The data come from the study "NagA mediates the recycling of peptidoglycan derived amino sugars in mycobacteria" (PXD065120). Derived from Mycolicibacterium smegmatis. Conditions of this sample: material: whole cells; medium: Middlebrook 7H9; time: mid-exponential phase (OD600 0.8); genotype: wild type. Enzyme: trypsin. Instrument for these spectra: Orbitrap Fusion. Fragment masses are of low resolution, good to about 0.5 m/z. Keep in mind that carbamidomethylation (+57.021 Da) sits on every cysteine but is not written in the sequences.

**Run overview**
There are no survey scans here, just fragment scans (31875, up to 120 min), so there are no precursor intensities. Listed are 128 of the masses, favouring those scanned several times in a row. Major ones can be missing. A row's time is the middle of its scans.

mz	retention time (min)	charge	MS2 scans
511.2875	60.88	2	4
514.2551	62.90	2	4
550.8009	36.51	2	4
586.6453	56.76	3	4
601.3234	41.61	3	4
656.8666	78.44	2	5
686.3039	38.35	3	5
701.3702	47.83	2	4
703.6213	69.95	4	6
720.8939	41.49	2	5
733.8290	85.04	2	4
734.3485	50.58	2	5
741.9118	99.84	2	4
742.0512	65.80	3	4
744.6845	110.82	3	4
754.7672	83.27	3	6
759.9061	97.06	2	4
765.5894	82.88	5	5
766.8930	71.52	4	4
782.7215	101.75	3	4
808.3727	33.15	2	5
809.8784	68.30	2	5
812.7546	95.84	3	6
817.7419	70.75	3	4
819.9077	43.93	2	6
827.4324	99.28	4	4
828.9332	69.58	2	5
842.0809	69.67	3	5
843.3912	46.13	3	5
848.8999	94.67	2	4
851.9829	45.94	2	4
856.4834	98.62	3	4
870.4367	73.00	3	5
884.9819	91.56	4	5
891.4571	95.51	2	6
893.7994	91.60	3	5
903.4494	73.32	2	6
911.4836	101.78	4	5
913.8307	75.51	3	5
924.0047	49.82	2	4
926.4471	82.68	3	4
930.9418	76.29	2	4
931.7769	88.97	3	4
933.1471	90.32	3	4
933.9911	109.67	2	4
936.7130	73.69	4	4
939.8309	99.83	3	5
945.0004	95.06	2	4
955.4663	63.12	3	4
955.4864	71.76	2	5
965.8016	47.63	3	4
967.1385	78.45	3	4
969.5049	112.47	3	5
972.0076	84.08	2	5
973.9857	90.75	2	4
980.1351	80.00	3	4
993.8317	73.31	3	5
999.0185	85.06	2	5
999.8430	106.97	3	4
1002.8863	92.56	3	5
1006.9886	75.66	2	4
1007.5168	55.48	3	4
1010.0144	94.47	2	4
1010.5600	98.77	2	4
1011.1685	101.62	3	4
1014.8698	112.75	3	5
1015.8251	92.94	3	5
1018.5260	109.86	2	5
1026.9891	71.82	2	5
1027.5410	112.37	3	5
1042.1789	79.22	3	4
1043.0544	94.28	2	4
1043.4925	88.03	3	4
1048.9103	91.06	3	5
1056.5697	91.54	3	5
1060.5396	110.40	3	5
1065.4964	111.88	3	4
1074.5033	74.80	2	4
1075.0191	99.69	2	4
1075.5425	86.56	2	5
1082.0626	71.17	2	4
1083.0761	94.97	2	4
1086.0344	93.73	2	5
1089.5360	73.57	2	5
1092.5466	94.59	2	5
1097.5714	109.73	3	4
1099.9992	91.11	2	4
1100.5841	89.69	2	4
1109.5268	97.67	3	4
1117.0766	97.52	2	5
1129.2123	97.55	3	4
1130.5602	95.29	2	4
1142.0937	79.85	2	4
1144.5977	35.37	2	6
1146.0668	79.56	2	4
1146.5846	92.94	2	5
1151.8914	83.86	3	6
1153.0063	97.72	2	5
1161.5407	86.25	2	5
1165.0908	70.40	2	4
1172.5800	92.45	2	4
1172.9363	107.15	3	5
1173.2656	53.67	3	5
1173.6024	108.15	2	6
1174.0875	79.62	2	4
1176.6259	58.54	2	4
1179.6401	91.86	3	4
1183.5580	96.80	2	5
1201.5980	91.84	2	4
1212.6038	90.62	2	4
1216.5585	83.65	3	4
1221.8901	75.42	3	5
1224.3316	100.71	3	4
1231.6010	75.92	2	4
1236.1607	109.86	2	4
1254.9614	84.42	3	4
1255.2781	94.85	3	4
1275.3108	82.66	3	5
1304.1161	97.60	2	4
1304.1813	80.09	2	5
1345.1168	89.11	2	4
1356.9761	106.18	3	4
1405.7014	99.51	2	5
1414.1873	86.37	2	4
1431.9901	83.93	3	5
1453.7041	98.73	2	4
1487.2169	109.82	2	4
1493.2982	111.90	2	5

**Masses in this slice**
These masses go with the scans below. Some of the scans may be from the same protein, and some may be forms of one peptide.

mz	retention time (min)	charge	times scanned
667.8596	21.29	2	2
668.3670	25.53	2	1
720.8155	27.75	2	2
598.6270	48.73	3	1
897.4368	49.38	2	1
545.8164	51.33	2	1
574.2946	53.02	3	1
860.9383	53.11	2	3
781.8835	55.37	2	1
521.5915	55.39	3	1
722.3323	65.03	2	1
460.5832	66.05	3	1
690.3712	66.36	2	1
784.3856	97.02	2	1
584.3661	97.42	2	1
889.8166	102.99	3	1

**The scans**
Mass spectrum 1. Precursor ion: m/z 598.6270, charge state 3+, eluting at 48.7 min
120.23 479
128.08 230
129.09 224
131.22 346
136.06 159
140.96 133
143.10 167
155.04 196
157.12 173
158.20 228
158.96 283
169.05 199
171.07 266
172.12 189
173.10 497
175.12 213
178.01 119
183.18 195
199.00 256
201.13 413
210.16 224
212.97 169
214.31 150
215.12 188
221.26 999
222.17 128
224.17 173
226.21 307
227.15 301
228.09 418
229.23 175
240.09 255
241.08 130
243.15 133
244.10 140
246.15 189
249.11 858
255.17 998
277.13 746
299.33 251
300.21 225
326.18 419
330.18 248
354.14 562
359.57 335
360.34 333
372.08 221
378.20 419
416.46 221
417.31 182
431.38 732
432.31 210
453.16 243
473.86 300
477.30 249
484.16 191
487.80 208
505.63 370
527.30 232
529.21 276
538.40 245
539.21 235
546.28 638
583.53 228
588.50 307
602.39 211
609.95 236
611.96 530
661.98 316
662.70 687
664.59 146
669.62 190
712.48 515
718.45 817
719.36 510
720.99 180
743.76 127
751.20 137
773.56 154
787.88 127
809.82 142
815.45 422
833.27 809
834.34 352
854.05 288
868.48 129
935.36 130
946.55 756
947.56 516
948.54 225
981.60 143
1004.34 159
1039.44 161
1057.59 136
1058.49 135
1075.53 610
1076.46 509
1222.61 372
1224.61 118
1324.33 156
Best match: GGGTVVTFELDGDDGKAR, 0.99
Source protein: O-succinylhomoserine sulfhydrylase (metZ, I7FEA6)
What each peak is: 120.23 immonium F | 157.12 y1-H2O | 158.20 y1-NH3 | 175.12 y1 | 228.09 y2-H2O | 246.15 y2 | 255.17 b4-H2O | 359.57 y10 3+ or y7 2+ | 372.08 b5 | 431.38 y4 | 432.31 y4 iso1 | 473.86 y9 2+ | 538.40 y10 2+ | 546.28 y5 | 611.96 y11 2+ | 662.70 y12 2+ | 718.45 y7 | 833.27 y8 | 834.34 y8 iso1 | 946.55 y9 | 947.56 y9 iso1 | 1075.53 y10 | 1222.61 y11

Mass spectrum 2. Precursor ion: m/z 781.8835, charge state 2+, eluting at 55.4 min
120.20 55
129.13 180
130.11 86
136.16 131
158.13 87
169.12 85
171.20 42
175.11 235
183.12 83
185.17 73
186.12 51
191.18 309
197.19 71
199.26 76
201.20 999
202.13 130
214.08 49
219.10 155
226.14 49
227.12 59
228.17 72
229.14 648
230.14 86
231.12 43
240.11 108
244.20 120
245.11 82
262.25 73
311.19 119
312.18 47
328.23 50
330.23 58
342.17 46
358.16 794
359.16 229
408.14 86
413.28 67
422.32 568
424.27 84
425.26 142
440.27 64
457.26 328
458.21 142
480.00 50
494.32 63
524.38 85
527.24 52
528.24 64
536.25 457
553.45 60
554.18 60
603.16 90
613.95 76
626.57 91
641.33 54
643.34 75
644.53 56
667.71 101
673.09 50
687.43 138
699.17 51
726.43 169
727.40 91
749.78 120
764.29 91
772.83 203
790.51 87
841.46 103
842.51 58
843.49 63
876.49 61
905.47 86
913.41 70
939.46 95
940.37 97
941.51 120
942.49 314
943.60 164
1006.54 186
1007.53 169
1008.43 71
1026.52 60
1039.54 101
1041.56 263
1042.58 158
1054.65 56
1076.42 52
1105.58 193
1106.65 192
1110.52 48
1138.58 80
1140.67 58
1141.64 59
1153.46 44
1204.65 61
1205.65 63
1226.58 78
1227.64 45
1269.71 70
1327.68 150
Best match: AFTGDIDRYVYSR, 0.99
Source protein: O-succinylhomoserine sulfhydrylase (metZ, I7FEA6)
What each peak is: 120.20 immonium F | 136.16 immonium Y | 158.13 y1-NH3 | 175.11 y1 | 191.18 a2 | 201.20 b2-H2O | 219.10 b2 | 244.20 y2-H2O | 262.25 y2 | 408.14 y3-NH3 | 422.32 y6 2+ | 425.26 y3 | 480.00 y7 2+ | 524.38 y4 | 536.25 y8 2+ | 673.09 y11 2+ | 687.43 y5 | 772.83 precursor-H2O 2+ | 843.49 y6 | 876.49 b8 | 941.51 y7-NH3 | 1039.54 b9 | 1054.65 y8-NH3 | 1138.58 b10 | 1226.58 y10-NH3 | 1227.64 y10-NH3 iso1 | 1327.68 y11-NH3

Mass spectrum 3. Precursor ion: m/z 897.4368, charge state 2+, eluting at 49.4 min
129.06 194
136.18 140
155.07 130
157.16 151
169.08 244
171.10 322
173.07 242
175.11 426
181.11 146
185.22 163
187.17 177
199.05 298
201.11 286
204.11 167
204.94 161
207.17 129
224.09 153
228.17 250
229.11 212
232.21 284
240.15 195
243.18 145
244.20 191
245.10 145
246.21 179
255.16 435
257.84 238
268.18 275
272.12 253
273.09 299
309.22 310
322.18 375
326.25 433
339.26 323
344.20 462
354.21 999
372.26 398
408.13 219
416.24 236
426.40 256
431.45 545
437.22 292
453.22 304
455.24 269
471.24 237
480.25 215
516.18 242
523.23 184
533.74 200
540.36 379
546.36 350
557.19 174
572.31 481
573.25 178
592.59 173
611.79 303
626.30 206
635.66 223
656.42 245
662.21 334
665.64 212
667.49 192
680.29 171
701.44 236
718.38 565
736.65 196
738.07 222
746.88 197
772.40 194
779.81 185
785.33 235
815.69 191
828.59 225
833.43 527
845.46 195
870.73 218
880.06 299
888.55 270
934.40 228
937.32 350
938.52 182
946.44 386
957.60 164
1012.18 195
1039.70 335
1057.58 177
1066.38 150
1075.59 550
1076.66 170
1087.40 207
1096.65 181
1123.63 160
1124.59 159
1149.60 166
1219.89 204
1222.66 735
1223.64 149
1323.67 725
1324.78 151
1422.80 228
Same neutral mass as scan 1, in a different charge state. The peaks in common include scan 1's y4, y5, y7, y8, y9, y10, y11 and y11 2+.
Best match: GGGTVVTFELDGDDGKAR, 0.99
Source protein: O-succinylhomoserine sulfhydrylase (metZ, I7FEA6)
What each peak is: 157.16 y1-H2O | 175.11 y1 | 228.17 y2-H2O | 246.21 y2 | 255.16 b4-H2O | 273.09 b4 | 344.20 a5 | 354.21 b5-H2O | 372.26 b5 | 431.45 y4 | 453.22 b6-H2O | 471.24 b6 | 546.36 y5 | 572.31 b7 | 573.25 b7 iso1 | 611.79 y11 2+ | 701.44 b8-H2O | 718.38 y7 | 833.43 y8 | 888.55 precursor-H2O 2+ | 946.44 y9 | 1057.58 y10-H2O | 1075.59 y10 | 1222.66 y11 | 1223.64 y11 iso1 | 1323.67 y12 | 1324.78 y12 iso1 | 1422.80 y13

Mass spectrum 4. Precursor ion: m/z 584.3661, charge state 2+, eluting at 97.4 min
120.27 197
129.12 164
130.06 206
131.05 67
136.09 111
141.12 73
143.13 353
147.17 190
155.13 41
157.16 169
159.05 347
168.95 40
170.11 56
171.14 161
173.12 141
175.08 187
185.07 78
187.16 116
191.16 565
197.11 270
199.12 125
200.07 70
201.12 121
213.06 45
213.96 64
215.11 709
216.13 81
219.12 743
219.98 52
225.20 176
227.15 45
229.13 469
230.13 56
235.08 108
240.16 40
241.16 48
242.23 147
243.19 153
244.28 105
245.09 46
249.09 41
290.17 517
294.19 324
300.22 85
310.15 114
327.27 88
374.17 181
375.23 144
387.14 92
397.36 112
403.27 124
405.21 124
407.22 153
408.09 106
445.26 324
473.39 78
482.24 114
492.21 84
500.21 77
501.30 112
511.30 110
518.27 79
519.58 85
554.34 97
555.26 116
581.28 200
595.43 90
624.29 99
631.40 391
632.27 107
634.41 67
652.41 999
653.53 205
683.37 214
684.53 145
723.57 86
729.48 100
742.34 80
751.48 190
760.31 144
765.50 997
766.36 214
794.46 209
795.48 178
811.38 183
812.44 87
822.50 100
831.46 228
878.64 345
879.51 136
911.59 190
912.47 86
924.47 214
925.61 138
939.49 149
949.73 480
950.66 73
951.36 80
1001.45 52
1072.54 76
Best match: AFAILGRPLPL, 0.99
Source protein: N-acetyltransferase domain-containing protein (MSMEG_4238, A0R027)
What each peak is: 191.16 a2 | 201.12 b2-H2O | 219.12 b2 | 229.13 y2 | 290.17 b3 | 403.27 b4 | 555.26 b6-H2O | 595.43 y5 | 634.41 y6-H2O | 652.41 y6 | 653.53 y6 iso1 | 729.48 b7 | 765.50 y7 | 766.36 y7 iso1 | 878.64 y8 | 879.51 y8 iso1 | 911.59 a9 | 939.49 b9 | 949.73 y9 | 950.66 y9 iso1

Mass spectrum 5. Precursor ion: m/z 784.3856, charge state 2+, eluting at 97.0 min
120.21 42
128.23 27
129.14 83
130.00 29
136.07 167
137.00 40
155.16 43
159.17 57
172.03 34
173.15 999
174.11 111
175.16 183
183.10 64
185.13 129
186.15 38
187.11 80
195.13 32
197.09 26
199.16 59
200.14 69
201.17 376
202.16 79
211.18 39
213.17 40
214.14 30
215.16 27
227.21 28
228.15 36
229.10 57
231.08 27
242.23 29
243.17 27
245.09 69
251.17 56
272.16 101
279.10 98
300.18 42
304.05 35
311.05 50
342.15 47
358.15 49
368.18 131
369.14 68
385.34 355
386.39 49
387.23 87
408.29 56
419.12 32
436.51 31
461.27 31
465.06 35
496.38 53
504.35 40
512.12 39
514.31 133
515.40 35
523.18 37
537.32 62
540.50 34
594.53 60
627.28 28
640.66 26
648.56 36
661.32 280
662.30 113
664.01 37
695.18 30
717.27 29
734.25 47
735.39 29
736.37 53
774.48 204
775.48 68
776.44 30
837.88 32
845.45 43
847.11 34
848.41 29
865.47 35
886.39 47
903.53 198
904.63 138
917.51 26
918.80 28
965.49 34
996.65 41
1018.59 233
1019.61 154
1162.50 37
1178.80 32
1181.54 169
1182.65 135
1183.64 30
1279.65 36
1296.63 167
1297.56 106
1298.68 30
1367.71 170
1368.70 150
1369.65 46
Best match: SIADYDELFEPIR, 0.99
Source protein: Short chain dehydrogenase (MSMEG_3426, A0QXU2)
What each peak is: 120.21 immonium F | 136.07 immonium Y | 173.15 a2 | 175.16 y1 | 183.10 b2-H2O | 201.17 b2 | 272.16 b3 | 368.18 y3-NH3 | 385.34 y3 | 386.39 y3 iso1 | 387.23 b4 | 496.38 y4-H2O | 514.31 y4 | 515.40 y4 iso1 | 661.32 y5 | 662.30 y5 iso1 | 774.48 y6 | 903.53 y7 | 904.63 y7 iso1 | 1018.59 y8 | 1019.61 y8 iso1 | 1181.54 y9 | 1182.65 y9 iso1 | 1279.65 y10-NH3 | 1296.63 y10 | 1297.56 y10 iso1 | 1367.71 y11 | 1368.70 y11 iso1

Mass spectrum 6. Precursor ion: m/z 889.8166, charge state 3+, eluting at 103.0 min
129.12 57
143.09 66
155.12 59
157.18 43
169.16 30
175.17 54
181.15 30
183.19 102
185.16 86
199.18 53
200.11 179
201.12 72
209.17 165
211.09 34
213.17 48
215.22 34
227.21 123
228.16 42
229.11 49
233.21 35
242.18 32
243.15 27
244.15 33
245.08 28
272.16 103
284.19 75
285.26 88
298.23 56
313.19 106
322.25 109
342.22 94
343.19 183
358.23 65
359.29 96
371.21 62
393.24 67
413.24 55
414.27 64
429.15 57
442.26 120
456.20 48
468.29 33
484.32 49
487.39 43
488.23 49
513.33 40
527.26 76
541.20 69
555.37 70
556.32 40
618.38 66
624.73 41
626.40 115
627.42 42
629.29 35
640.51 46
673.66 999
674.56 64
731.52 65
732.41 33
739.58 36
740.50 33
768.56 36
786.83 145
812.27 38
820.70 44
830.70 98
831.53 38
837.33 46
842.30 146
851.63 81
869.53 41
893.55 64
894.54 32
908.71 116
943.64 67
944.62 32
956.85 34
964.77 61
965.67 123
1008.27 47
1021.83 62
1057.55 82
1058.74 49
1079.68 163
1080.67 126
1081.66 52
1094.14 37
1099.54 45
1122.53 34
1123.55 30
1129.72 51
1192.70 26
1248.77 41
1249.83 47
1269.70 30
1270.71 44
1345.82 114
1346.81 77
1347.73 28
Best match: AAEAVLAILDEPEPPAHLVLGSDALR, 0.99
Source protein: Short chain dehydrogenase (MSMEG_3426, A0QXU2)
What each peak is: 143.09 b2 | 157.18 y1-H2O | 175.17 y1 | 244.15 a3 | 272.16 b3 | 342.22 y3-NH3 | 343.19 b4 | 359.29 y3 | 442.26 b5 | 555.37 b6 | 618.38 y6 | 626.40 b7 | 627.42 b7 iso1 | 673.66 y13 2+ | 731.52 y7 | 732.41 y7 iso1 | 739.58 b8 | 786.83 y15 2+ | 830.70 y8 | 831.53 y8 iso1 | 908.71 y17 2+ | 943.64 y9 | 944.62 y9 iso1 | 1057.55 y20 2+ | 1080.67 y10 | 1081.66 y10 iso1 | 1248.77 y12 | 1345.82 y13 | 1346.81 y13 iso1

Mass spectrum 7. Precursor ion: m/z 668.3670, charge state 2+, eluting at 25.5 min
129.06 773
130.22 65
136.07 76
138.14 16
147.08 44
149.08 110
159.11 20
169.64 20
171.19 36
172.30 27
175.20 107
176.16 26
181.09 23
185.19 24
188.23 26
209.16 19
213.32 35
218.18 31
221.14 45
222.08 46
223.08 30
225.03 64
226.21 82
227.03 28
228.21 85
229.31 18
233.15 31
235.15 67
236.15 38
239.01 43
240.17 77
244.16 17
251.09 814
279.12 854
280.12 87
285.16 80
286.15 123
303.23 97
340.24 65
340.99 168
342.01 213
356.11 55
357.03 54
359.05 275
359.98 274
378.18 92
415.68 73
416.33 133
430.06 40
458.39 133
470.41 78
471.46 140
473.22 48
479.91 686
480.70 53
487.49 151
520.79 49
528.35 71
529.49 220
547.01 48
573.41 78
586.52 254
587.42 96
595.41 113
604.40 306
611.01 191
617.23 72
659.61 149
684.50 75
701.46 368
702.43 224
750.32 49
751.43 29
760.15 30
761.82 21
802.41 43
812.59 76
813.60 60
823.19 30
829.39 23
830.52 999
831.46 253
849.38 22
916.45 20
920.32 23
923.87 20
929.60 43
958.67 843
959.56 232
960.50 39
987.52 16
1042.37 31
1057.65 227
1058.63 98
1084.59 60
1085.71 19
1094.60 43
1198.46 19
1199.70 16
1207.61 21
Best match: DYVKEDVAIRK, 0.99
Source protein: Small ribosomal subunit protein uS3 (rpsC, A0QSD7)
What each peak is: 129.06 y1-H2O | 136.07 immonium Y | 147.08 y1 | 251.09 a2 | 279.12 b2 | 285.16 y2-H2O | 286.15 y2-NH3 | 303.23 y2 | 378.18 b3 | 416.33 y3 | 470.41 y4-NH3 | 479.91 y8 2+ | 487.49 y4 | 529.49 y9 2+ | 586.52 y5 | 587.42 y5 iso1 | 595.41 b10 2+ | 611.01 y10 2+ | 659.61 precursor-H2O 2+ | 684.50 y6-NH3 | 701.46 y6 | 750.32 b6 | 751.43 b6 iso1 | 812.59 y7-H2O | 830.52 y7 | 849.38 b7 | 958.67 y8 | 959.56 y8 iso1 | 1057.65 y9 | 1058.63 y9 iso1

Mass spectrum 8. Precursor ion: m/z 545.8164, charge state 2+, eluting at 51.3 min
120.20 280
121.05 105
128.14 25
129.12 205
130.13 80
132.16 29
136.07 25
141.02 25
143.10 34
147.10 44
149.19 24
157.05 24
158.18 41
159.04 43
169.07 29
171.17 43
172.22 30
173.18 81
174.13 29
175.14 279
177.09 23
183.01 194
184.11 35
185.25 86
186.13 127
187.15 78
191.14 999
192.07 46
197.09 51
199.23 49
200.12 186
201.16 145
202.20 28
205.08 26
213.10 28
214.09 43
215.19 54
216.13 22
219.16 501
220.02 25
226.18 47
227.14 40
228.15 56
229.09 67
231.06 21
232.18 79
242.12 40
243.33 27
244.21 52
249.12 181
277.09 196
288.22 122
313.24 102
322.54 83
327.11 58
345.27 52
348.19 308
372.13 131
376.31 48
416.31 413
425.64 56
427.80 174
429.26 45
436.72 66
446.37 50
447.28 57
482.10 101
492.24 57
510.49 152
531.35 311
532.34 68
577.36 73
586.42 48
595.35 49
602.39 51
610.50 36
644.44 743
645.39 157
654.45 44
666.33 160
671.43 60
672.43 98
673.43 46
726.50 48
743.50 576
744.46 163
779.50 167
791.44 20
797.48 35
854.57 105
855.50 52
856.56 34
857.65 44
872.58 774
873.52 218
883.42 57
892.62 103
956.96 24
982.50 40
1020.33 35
Best match: AFEVLDKLR, 0.99
Source protein: O-succinylhomoserine sulfhydrylase (metZ, I7FEA6)
What each peak is: 120.20 immonium F | 175.14 y1 | 191.14 a2 | 219.16 b2 | 288.22 y2 | 348.19 b3 | 416.31 y3 | 427.80 y7-H2O 2+ | 429.26 b4-H2O | 447.28 b4 | 510.49 y8 2+ | 531.35 y4 | 644.44 y5 | 645.39 y5 iso1 | 726.50 y6-NH3 | 743.50 y6 | 744.46 y6 iso1 | 854.57 y7-H2O | 872.58 y7 | 873.52 y7 iso1

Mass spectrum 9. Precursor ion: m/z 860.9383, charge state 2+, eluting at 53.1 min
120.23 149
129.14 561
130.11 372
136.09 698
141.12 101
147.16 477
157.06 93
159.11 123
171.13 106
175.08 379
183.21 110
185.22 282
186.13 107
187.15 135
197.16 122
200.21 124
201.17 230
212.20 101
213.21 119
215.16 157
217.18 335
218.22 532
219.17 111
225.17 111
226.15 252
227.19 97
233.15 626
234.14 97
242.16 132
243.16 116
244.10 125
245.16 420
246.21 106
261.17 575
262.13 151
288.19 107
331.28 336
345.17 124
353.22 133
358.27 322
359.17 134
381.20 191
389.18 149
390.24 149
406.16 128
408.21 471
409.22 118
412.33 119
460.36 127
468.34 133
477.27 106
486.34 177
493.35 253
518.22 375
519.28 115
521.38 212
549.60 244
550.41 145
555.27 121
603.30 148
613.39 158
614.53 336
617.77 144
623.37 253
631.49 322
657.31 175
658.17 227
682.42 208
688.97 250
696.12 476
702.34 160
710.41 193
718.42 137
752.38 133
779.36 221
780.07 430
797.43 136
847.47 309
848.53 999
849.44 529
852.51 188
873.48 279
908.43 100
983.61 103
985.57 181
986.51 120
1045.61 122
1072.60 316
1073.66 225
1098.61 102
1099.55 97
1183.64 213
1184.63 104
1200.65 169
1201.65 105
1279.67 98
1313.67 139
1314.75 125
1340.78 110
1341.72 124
Best match: YPFLQSHPQYELAK, 0.99
Source protein: O-succinylhomoserine sulfhydrylase (metZ, I7FEA6)
What each peak is: 120.23 immonium F | 129.14 y1-H2O | 147.16 y1 | 200.21 y2-H2O | 201.17 y2-NH3 | 218.22 y2 | 233.15 a2 | 261.17 b2 | 331.28 y3 | 408.21 b3 | 409.22 b3 iso1 | 460.36 y4 | 493.35 a4 or y8 2+ | 521.38 b4 | 623.37 y5 | 631.49 b10 2+ or b5-H2O | 696.12 b11 2+ | 718.42 b6-H2O | 848.53 y7 | 849.44 y7 iso1 | 873.48 b7 | 985.57 y8 | 986.51 y8 iso1 | 1072.60 y9 | 1073.66 y9 iso1 | 1098.61 b9 | 1183.64 y10-NH3 | 1184.63 y10-NH3 iso1 | 1200.65 y10 | 1201.65 y10 iso1 | 1313.67 y11 | 1314.75 y11 iso1

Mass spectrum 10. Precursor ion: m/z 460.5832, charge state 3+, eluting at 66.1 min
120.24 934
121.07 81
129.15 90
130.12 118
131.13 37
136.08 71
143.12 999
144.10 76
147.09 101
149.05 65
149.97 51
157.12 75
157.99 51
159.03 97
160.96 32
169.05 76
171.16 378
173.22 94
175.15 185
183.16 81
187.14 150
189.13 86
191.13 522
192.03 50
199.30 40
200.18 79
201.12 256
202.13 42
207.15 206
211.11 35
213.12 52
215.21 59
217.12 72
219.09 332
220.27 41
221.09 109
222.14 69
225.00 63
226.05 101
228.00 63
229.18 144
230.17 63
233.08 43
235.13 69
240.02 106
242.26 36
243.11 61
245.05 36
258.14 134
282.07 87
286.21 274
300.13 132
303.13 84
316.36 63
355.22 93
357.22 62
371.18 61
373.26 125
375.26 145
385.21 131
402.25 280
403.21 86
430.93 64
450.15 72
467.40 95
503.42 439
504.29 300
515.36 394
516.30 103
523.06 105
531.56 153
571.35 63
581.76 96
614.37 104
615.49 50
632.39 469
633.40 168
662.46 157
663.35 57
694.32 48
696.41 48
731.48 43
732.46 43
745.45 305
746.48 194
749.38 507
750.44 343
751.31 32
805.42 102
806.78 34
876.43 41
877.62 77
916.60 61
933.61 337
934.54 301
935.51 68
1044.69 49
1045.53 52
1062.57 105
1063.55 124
Best match: FAVEGMLESIRK, 0.99
Source protein: Short chain dehydrogenase (MSMEG_3426, A0QXU2)
What each peak is: 120.24 immonium F | 129.15 y1-H2O | 130.12 y1-NH3 | 147.09 y1 | 191.13 a2 | 201.12 b2-H2O | 219.09 b2 | 286.21 y2-NH3 | 300.13 b3-H2O | 303.13 y2 | 355.22 y9 3+ | 373.26 y6 2+ | 467.40 y8 2+ | 503.42 y4 | 581.76 y10 2+ | 614.37 y5-H2O | 615.49 y5-H2O iso1 | 632.39 y5 | 633.40 y5 iso1 | 745.45 y6 | 876.43 y7 | 933.61 y8 | 1045.53 y9-NH3 | 1062.57 y9

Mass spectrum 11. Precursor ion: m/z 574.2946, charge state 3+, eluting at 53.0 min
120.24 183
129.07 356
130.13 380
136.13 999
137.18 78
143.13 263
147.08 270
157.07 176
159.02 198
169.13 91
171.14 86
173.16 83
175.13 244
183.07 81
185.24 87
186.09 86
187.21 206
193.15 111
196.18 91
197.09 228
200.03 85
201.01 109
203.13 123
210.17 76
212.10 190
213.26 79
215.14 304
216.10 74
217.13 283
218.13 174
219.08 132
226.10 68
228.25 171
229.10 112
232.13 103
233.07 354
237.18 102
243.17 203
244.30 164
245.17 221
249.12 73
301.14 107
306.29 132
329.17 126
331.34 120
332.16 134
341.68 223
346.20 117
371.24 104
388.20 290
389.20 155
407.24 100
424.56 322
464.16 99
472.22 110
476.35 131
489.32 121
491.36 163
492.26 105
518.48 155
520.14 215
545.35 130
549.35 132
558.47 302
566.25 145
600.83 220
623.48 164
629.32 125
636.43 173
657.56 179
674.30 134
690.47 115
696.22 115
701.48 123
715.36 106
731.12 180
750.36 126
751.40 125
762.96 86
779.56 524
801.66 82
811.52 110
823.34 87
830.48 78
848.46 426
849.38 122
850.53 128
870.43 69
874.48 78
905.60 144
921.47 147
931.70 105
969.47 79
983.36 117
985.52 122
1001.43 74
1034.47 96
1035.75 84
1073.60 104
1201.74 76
The same neutral mass as scan 9, at another charge and at about the same time. Recurring here: scan 9's y1, y3, y5, y7 and y8.
Best match: YPFLQSHPQYELAK, 0.99
Source protein: O-succinylhomoserine sulfhydrylase (metZ, I7FEA6)
What each peak is: 120.24 immonium F | 129.07 y1-H2O | 130.13 y1-NH3 | 136.13 immonium Y | 147.08 y1 | 233.07 a2 | 243.17 b2-H2O | 331.34 y3 | 424.56 y7 2+ | 600.83 y10 2+ | 623.48 y5 | 657.56 y11 2+ | 731.12 y12 2+ | 779.56 y13 2+ | 830.48 y7-H2O | 848.46 y7 | 849.38 y7 iso1 | 985.52 y8

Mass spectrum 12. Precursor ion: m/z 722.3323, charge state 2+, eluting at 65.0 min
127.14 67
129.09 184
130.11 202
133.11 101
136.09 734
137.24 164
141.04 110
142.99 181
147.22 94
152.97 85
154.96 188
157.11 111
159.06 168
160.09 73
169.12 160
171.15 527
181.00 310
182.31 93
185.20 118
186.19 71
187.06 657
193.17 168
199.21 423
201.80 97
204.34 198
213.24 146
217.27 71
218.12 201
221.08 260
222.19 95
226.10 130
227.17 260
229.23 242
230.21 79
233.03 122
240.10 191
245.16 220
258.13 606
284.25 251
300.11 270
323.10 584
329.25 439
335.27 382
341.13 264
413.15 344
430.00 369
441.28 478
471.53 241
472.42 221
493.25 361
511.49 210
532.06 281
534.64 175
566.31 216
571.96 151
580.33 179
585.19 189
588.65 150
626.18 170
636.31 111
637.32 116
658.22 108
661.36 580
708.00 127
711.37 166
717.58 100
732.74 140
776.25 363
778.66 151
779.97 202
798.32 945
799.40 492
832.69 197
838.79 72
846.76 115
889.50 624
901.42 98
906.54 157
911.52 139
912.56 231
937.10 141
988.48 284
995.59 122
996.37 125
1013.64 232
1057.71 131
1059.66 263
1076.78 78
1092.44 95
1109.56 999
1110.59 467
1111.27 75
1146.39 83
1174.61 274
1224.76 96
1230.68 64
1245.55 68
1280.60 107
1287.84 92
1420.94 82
Best match: YGNPTISMFEER, 0.99
Source protein: O-succinylhomoserine sulfhydrylase (metZ, I7FEA6)
What each peak is: 157.11 y1-H2O | 193.17 a2 | 221.08 b2 | 335.27 b3 | 580.33 y4 | 711.37 y5 | 798.32 y6 | 799.40 y6 iso1 | 911.52 y7 | 1109.56 y9 | 1110.59 y9 iso1 | 1280.60 y11

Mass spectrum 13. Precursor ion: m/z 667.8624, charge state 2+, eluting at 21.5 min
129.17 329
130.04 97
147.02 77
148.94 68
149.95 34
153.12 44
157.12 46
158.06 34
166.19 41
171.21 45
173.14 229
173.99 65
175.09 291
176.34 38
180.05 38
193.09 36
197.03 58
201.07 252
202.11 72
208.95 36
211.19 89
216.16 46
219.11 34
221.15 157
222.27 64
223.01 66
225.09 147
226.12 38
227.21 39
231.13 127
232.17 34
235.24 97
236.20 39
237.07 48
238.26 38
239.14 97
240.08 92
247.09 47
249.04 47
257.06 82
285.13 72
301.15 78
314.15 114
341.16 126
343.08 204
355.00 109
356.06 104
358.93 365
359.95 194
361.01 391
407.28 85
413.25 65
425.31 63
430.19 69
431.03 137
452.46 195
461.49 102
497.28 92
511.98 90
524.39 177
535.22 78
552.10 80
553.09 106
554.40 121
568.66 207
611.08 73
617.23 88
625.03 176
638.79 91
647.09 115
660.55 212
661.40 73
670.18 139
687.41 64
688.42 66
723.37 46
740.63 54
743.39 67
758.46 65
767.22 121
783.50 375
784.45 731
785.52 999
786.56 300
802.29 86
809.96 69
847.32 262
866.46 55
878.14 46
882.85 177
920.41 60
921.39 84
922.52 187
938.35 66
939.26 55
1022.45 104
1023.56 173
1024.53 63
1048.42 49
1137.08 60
Best match: SLITHPATTTHR, 0.99
Source protein: O-succinylhomoserine sulfhydrylase (metZ, I7FEA6)
What each peak is: 157.12 y1-H2O | 173.14 a2 | 175.09 y1 | 201.07 b2 | 314.15 b3 | 361.01 b7 2+ | 413.25 y3 | 497.28 y4-NH3 | 524.39 a5 | 783.50 y7 | 920.41 y8 | 922.52 b9 | 1023.56 b10 | 1024.53 b10 iso1

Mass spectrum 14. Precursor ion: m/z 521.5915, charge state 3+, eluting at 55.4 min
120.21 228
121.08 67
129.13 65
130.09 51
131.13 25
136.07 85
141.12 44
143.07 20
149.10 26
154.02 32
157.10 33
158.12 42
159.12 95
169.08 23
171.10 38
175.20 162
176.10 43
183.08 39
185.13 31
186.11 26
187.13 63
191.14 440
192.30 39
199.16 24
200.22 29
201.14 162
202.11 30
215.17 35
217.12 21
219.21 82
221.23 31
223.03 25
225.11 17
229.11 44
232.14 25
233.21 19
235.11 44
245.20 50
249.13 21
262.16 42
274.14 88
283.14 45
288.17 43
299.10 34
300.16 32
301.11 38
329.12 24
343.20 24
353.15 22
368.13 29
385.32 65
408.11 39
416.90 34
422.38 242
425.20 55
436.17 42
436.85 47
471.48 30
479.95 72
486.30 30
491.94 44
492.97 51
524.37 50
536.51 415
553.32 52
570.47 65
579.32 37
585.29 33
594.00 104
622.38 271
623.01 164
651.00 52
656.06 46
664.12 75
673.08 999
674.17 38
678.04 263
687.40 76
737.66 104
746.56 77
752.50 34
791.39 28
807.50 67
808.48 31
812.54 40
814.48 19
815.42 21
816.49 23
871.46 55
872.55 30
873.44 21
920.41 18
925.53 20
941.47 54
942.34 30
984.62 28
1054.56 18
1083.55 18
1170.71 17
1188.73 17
Same neutral mass as scan 2, in a different charge state and at about the same time. Recurring here: that scan's y2, y3, y4, y5, y6 2+, y7 2+, y8 2+ and y11 2+.
Best match: AFTGDIDRYVYSR, 0.99
Source protein: O-succinylhomoserine sulfhydrylase (metZ, I7FEA6)
What each peak is: 120.21 immonium F | 136.07 immonium Y | 175.20 y1 | 191.14 a2 | 201.14 b2-H2O | 219.21 b2 | 262.16 y2 | 422.38 y6 2+ | 425.20 y3 | 479.95 y7 2+ | 524.37 y4 | 536.51 y8 2+ | 594.00 y9 2+ | 622.38 y10 2+ | 673.08 y11 2+ | 687.40 y5 | 737.66 y12-H2O 2+ | 746.56 y12 2+

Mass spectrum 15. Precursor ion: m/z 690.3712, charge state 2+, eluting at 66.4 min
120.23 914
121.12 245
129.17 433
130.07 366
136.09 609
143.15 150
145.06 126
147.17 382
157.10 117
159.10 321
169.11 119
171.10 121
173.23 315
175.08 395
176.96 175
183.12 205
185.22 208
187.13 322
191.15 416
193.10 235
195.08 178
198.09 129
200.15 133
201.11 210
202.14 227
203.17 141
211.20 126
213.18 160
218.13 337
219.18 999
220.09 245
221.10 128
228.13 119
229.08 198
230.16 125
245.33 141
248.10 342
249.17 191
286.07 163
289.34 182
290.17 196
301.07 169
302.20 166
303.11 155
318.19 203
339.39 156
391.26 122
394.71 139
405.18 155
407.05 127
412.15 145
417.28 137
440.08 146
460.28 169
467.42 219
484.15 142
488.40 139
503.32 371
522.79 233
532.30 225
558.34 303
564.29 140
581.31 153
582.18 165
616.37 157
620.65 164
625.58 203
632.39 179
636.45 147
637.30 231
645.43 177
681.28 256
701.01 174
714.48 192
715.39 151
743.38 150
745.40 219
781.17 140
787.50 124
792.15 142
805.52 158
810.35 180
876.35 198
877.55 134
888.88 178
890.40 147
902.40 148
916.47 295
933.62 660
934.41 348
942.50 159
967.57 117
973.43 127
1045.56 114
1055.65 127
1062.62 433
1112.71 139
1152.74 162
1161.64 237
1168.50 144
The same neutral mass as scan 10, at another charge and at about the same time. Shared peaks include that scan's b2, y1, y4, y5, y6, y8, y8 2+ and y9.
Best match: FAVEGMLESIRK, 0.99
Source protein: Short chain dehydrogenase (MSMEG_3426, A0QXU2)
What each peak is: 129.17 y1-H2O | 147.17 y1 | 191.15 a2 | 201.11 b2-H2O | 219.18 b2 | 290.17 a3 | 318.19 b3 | 467.42 y8 2+ | 503.32 y4 | 632.39 y5 | 745.40 y6 | 933.62 y8 | 1045.56 y9-NH3 | 1062.62 y9 | 1161.64 y10

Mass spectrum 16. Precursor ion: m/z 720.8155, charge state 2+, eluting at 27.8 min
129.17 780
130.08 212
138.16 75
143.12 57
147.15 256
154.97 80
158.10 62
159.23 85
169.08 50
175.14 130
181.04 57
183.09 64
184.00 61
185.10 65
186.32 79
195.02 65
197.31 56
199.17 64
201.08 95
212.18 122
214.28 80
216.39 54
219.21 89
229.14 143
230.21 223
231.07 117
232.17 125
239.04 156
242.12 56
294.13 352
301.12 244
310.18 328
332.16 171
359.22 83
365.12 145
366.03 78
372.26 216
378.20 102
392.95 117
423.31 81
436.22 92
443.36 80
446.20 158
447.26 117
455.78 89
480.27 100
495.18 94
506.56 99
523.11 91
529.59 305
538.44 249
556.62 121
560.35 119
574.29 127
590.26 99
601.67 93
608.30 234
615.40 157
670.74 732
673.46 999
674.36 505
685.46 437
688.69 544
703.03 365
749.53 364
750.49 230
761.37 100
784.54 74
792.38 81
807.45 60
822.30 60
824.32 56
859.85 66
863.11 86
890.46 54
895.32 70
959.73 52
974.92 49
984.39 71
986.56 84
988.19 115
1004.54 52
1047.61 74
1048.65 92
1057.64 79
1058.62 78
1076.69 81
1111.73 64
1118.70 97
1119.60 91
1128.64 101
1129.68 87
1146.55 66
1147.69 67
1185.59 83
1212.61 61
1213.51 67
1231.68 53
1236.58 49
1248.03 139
Best match: NNDDGTYTIDGQK, 0.90
Source protein: Acyl-CoA dehydrogenase (MSMEI_2156, I7G5Z0)
What each peak is: 129.17 y1-H2O | 147.15 y1 | 201.08 a2 | 212.18 b2-NH3 | 229.14 b2 | 332.16 y3 | 560.35 y5 | 807.45 y7-NH3 | 824.32 y7 | 1212.61 y11

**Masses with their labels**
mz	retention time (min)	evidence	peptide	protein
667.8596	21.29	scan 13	SLITHPATTTHR	metZ
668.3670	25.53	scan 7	DYVKEDVAIRK	rpsC
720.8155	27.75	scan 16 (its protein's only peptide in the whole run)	NNDDGTYTIDGQK	Acyl-CoA dehydrogenase (I7G5Z0) (rests on one peptide)
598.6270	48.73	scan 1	GGGTVVTFELDGDDGKAR	metZ
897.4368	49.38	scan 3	GGGTVVTFELDGDDGKAR	metZ
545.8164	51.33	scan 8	AFEVLDKLR	metZ
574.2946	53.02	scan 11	YPFLQSHPQYELAK	metZ
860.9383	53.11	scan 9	YPFLQSHPQYELAK	metZ
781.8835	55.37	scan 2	AFTGDIDRYVYSR	metZ
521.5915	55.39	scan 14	AFTGDIDRYVYSR	metZ
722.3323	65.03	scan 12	YGNPTISMFEER	metZ
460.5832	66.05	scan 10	FAVEGMLESIRK	Short chain dehydrogenase (A0QXU2)
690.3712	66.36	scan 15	FAVEGMLESIRK	Short chain dehydrogenase (A0QXU2)
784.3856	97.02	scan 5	SIADYDELFEPIR	Short chain dehydrogenase (A0QXU2)
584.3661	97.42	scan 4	AFAILGRPLPL	N-acetyltransferase domain-containing protein (A0R027)
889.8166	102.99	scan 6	AAEAVLAILDEPEPPAHLVLGSDALR	Short chain dehydrogenase (A0QXU2)

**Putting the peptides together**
- Scans 1, 2, 3, 8, 9, 11, 12, 13 and 14: 6 peptides of O-succinylhomoserine sulfhydrylase (metZ, I7FEA6). These scans cover residues 58-82, 299-312, 317-343 and 356-367 of its 405 residues.
- Scans 5, 6, 10 and 15: 3 peptides of Short chain dehydrogenase (MSMEG_3426, A0QXU2). These scans cover residues 152-163, 195-207 and 224-249 of its 283 residues.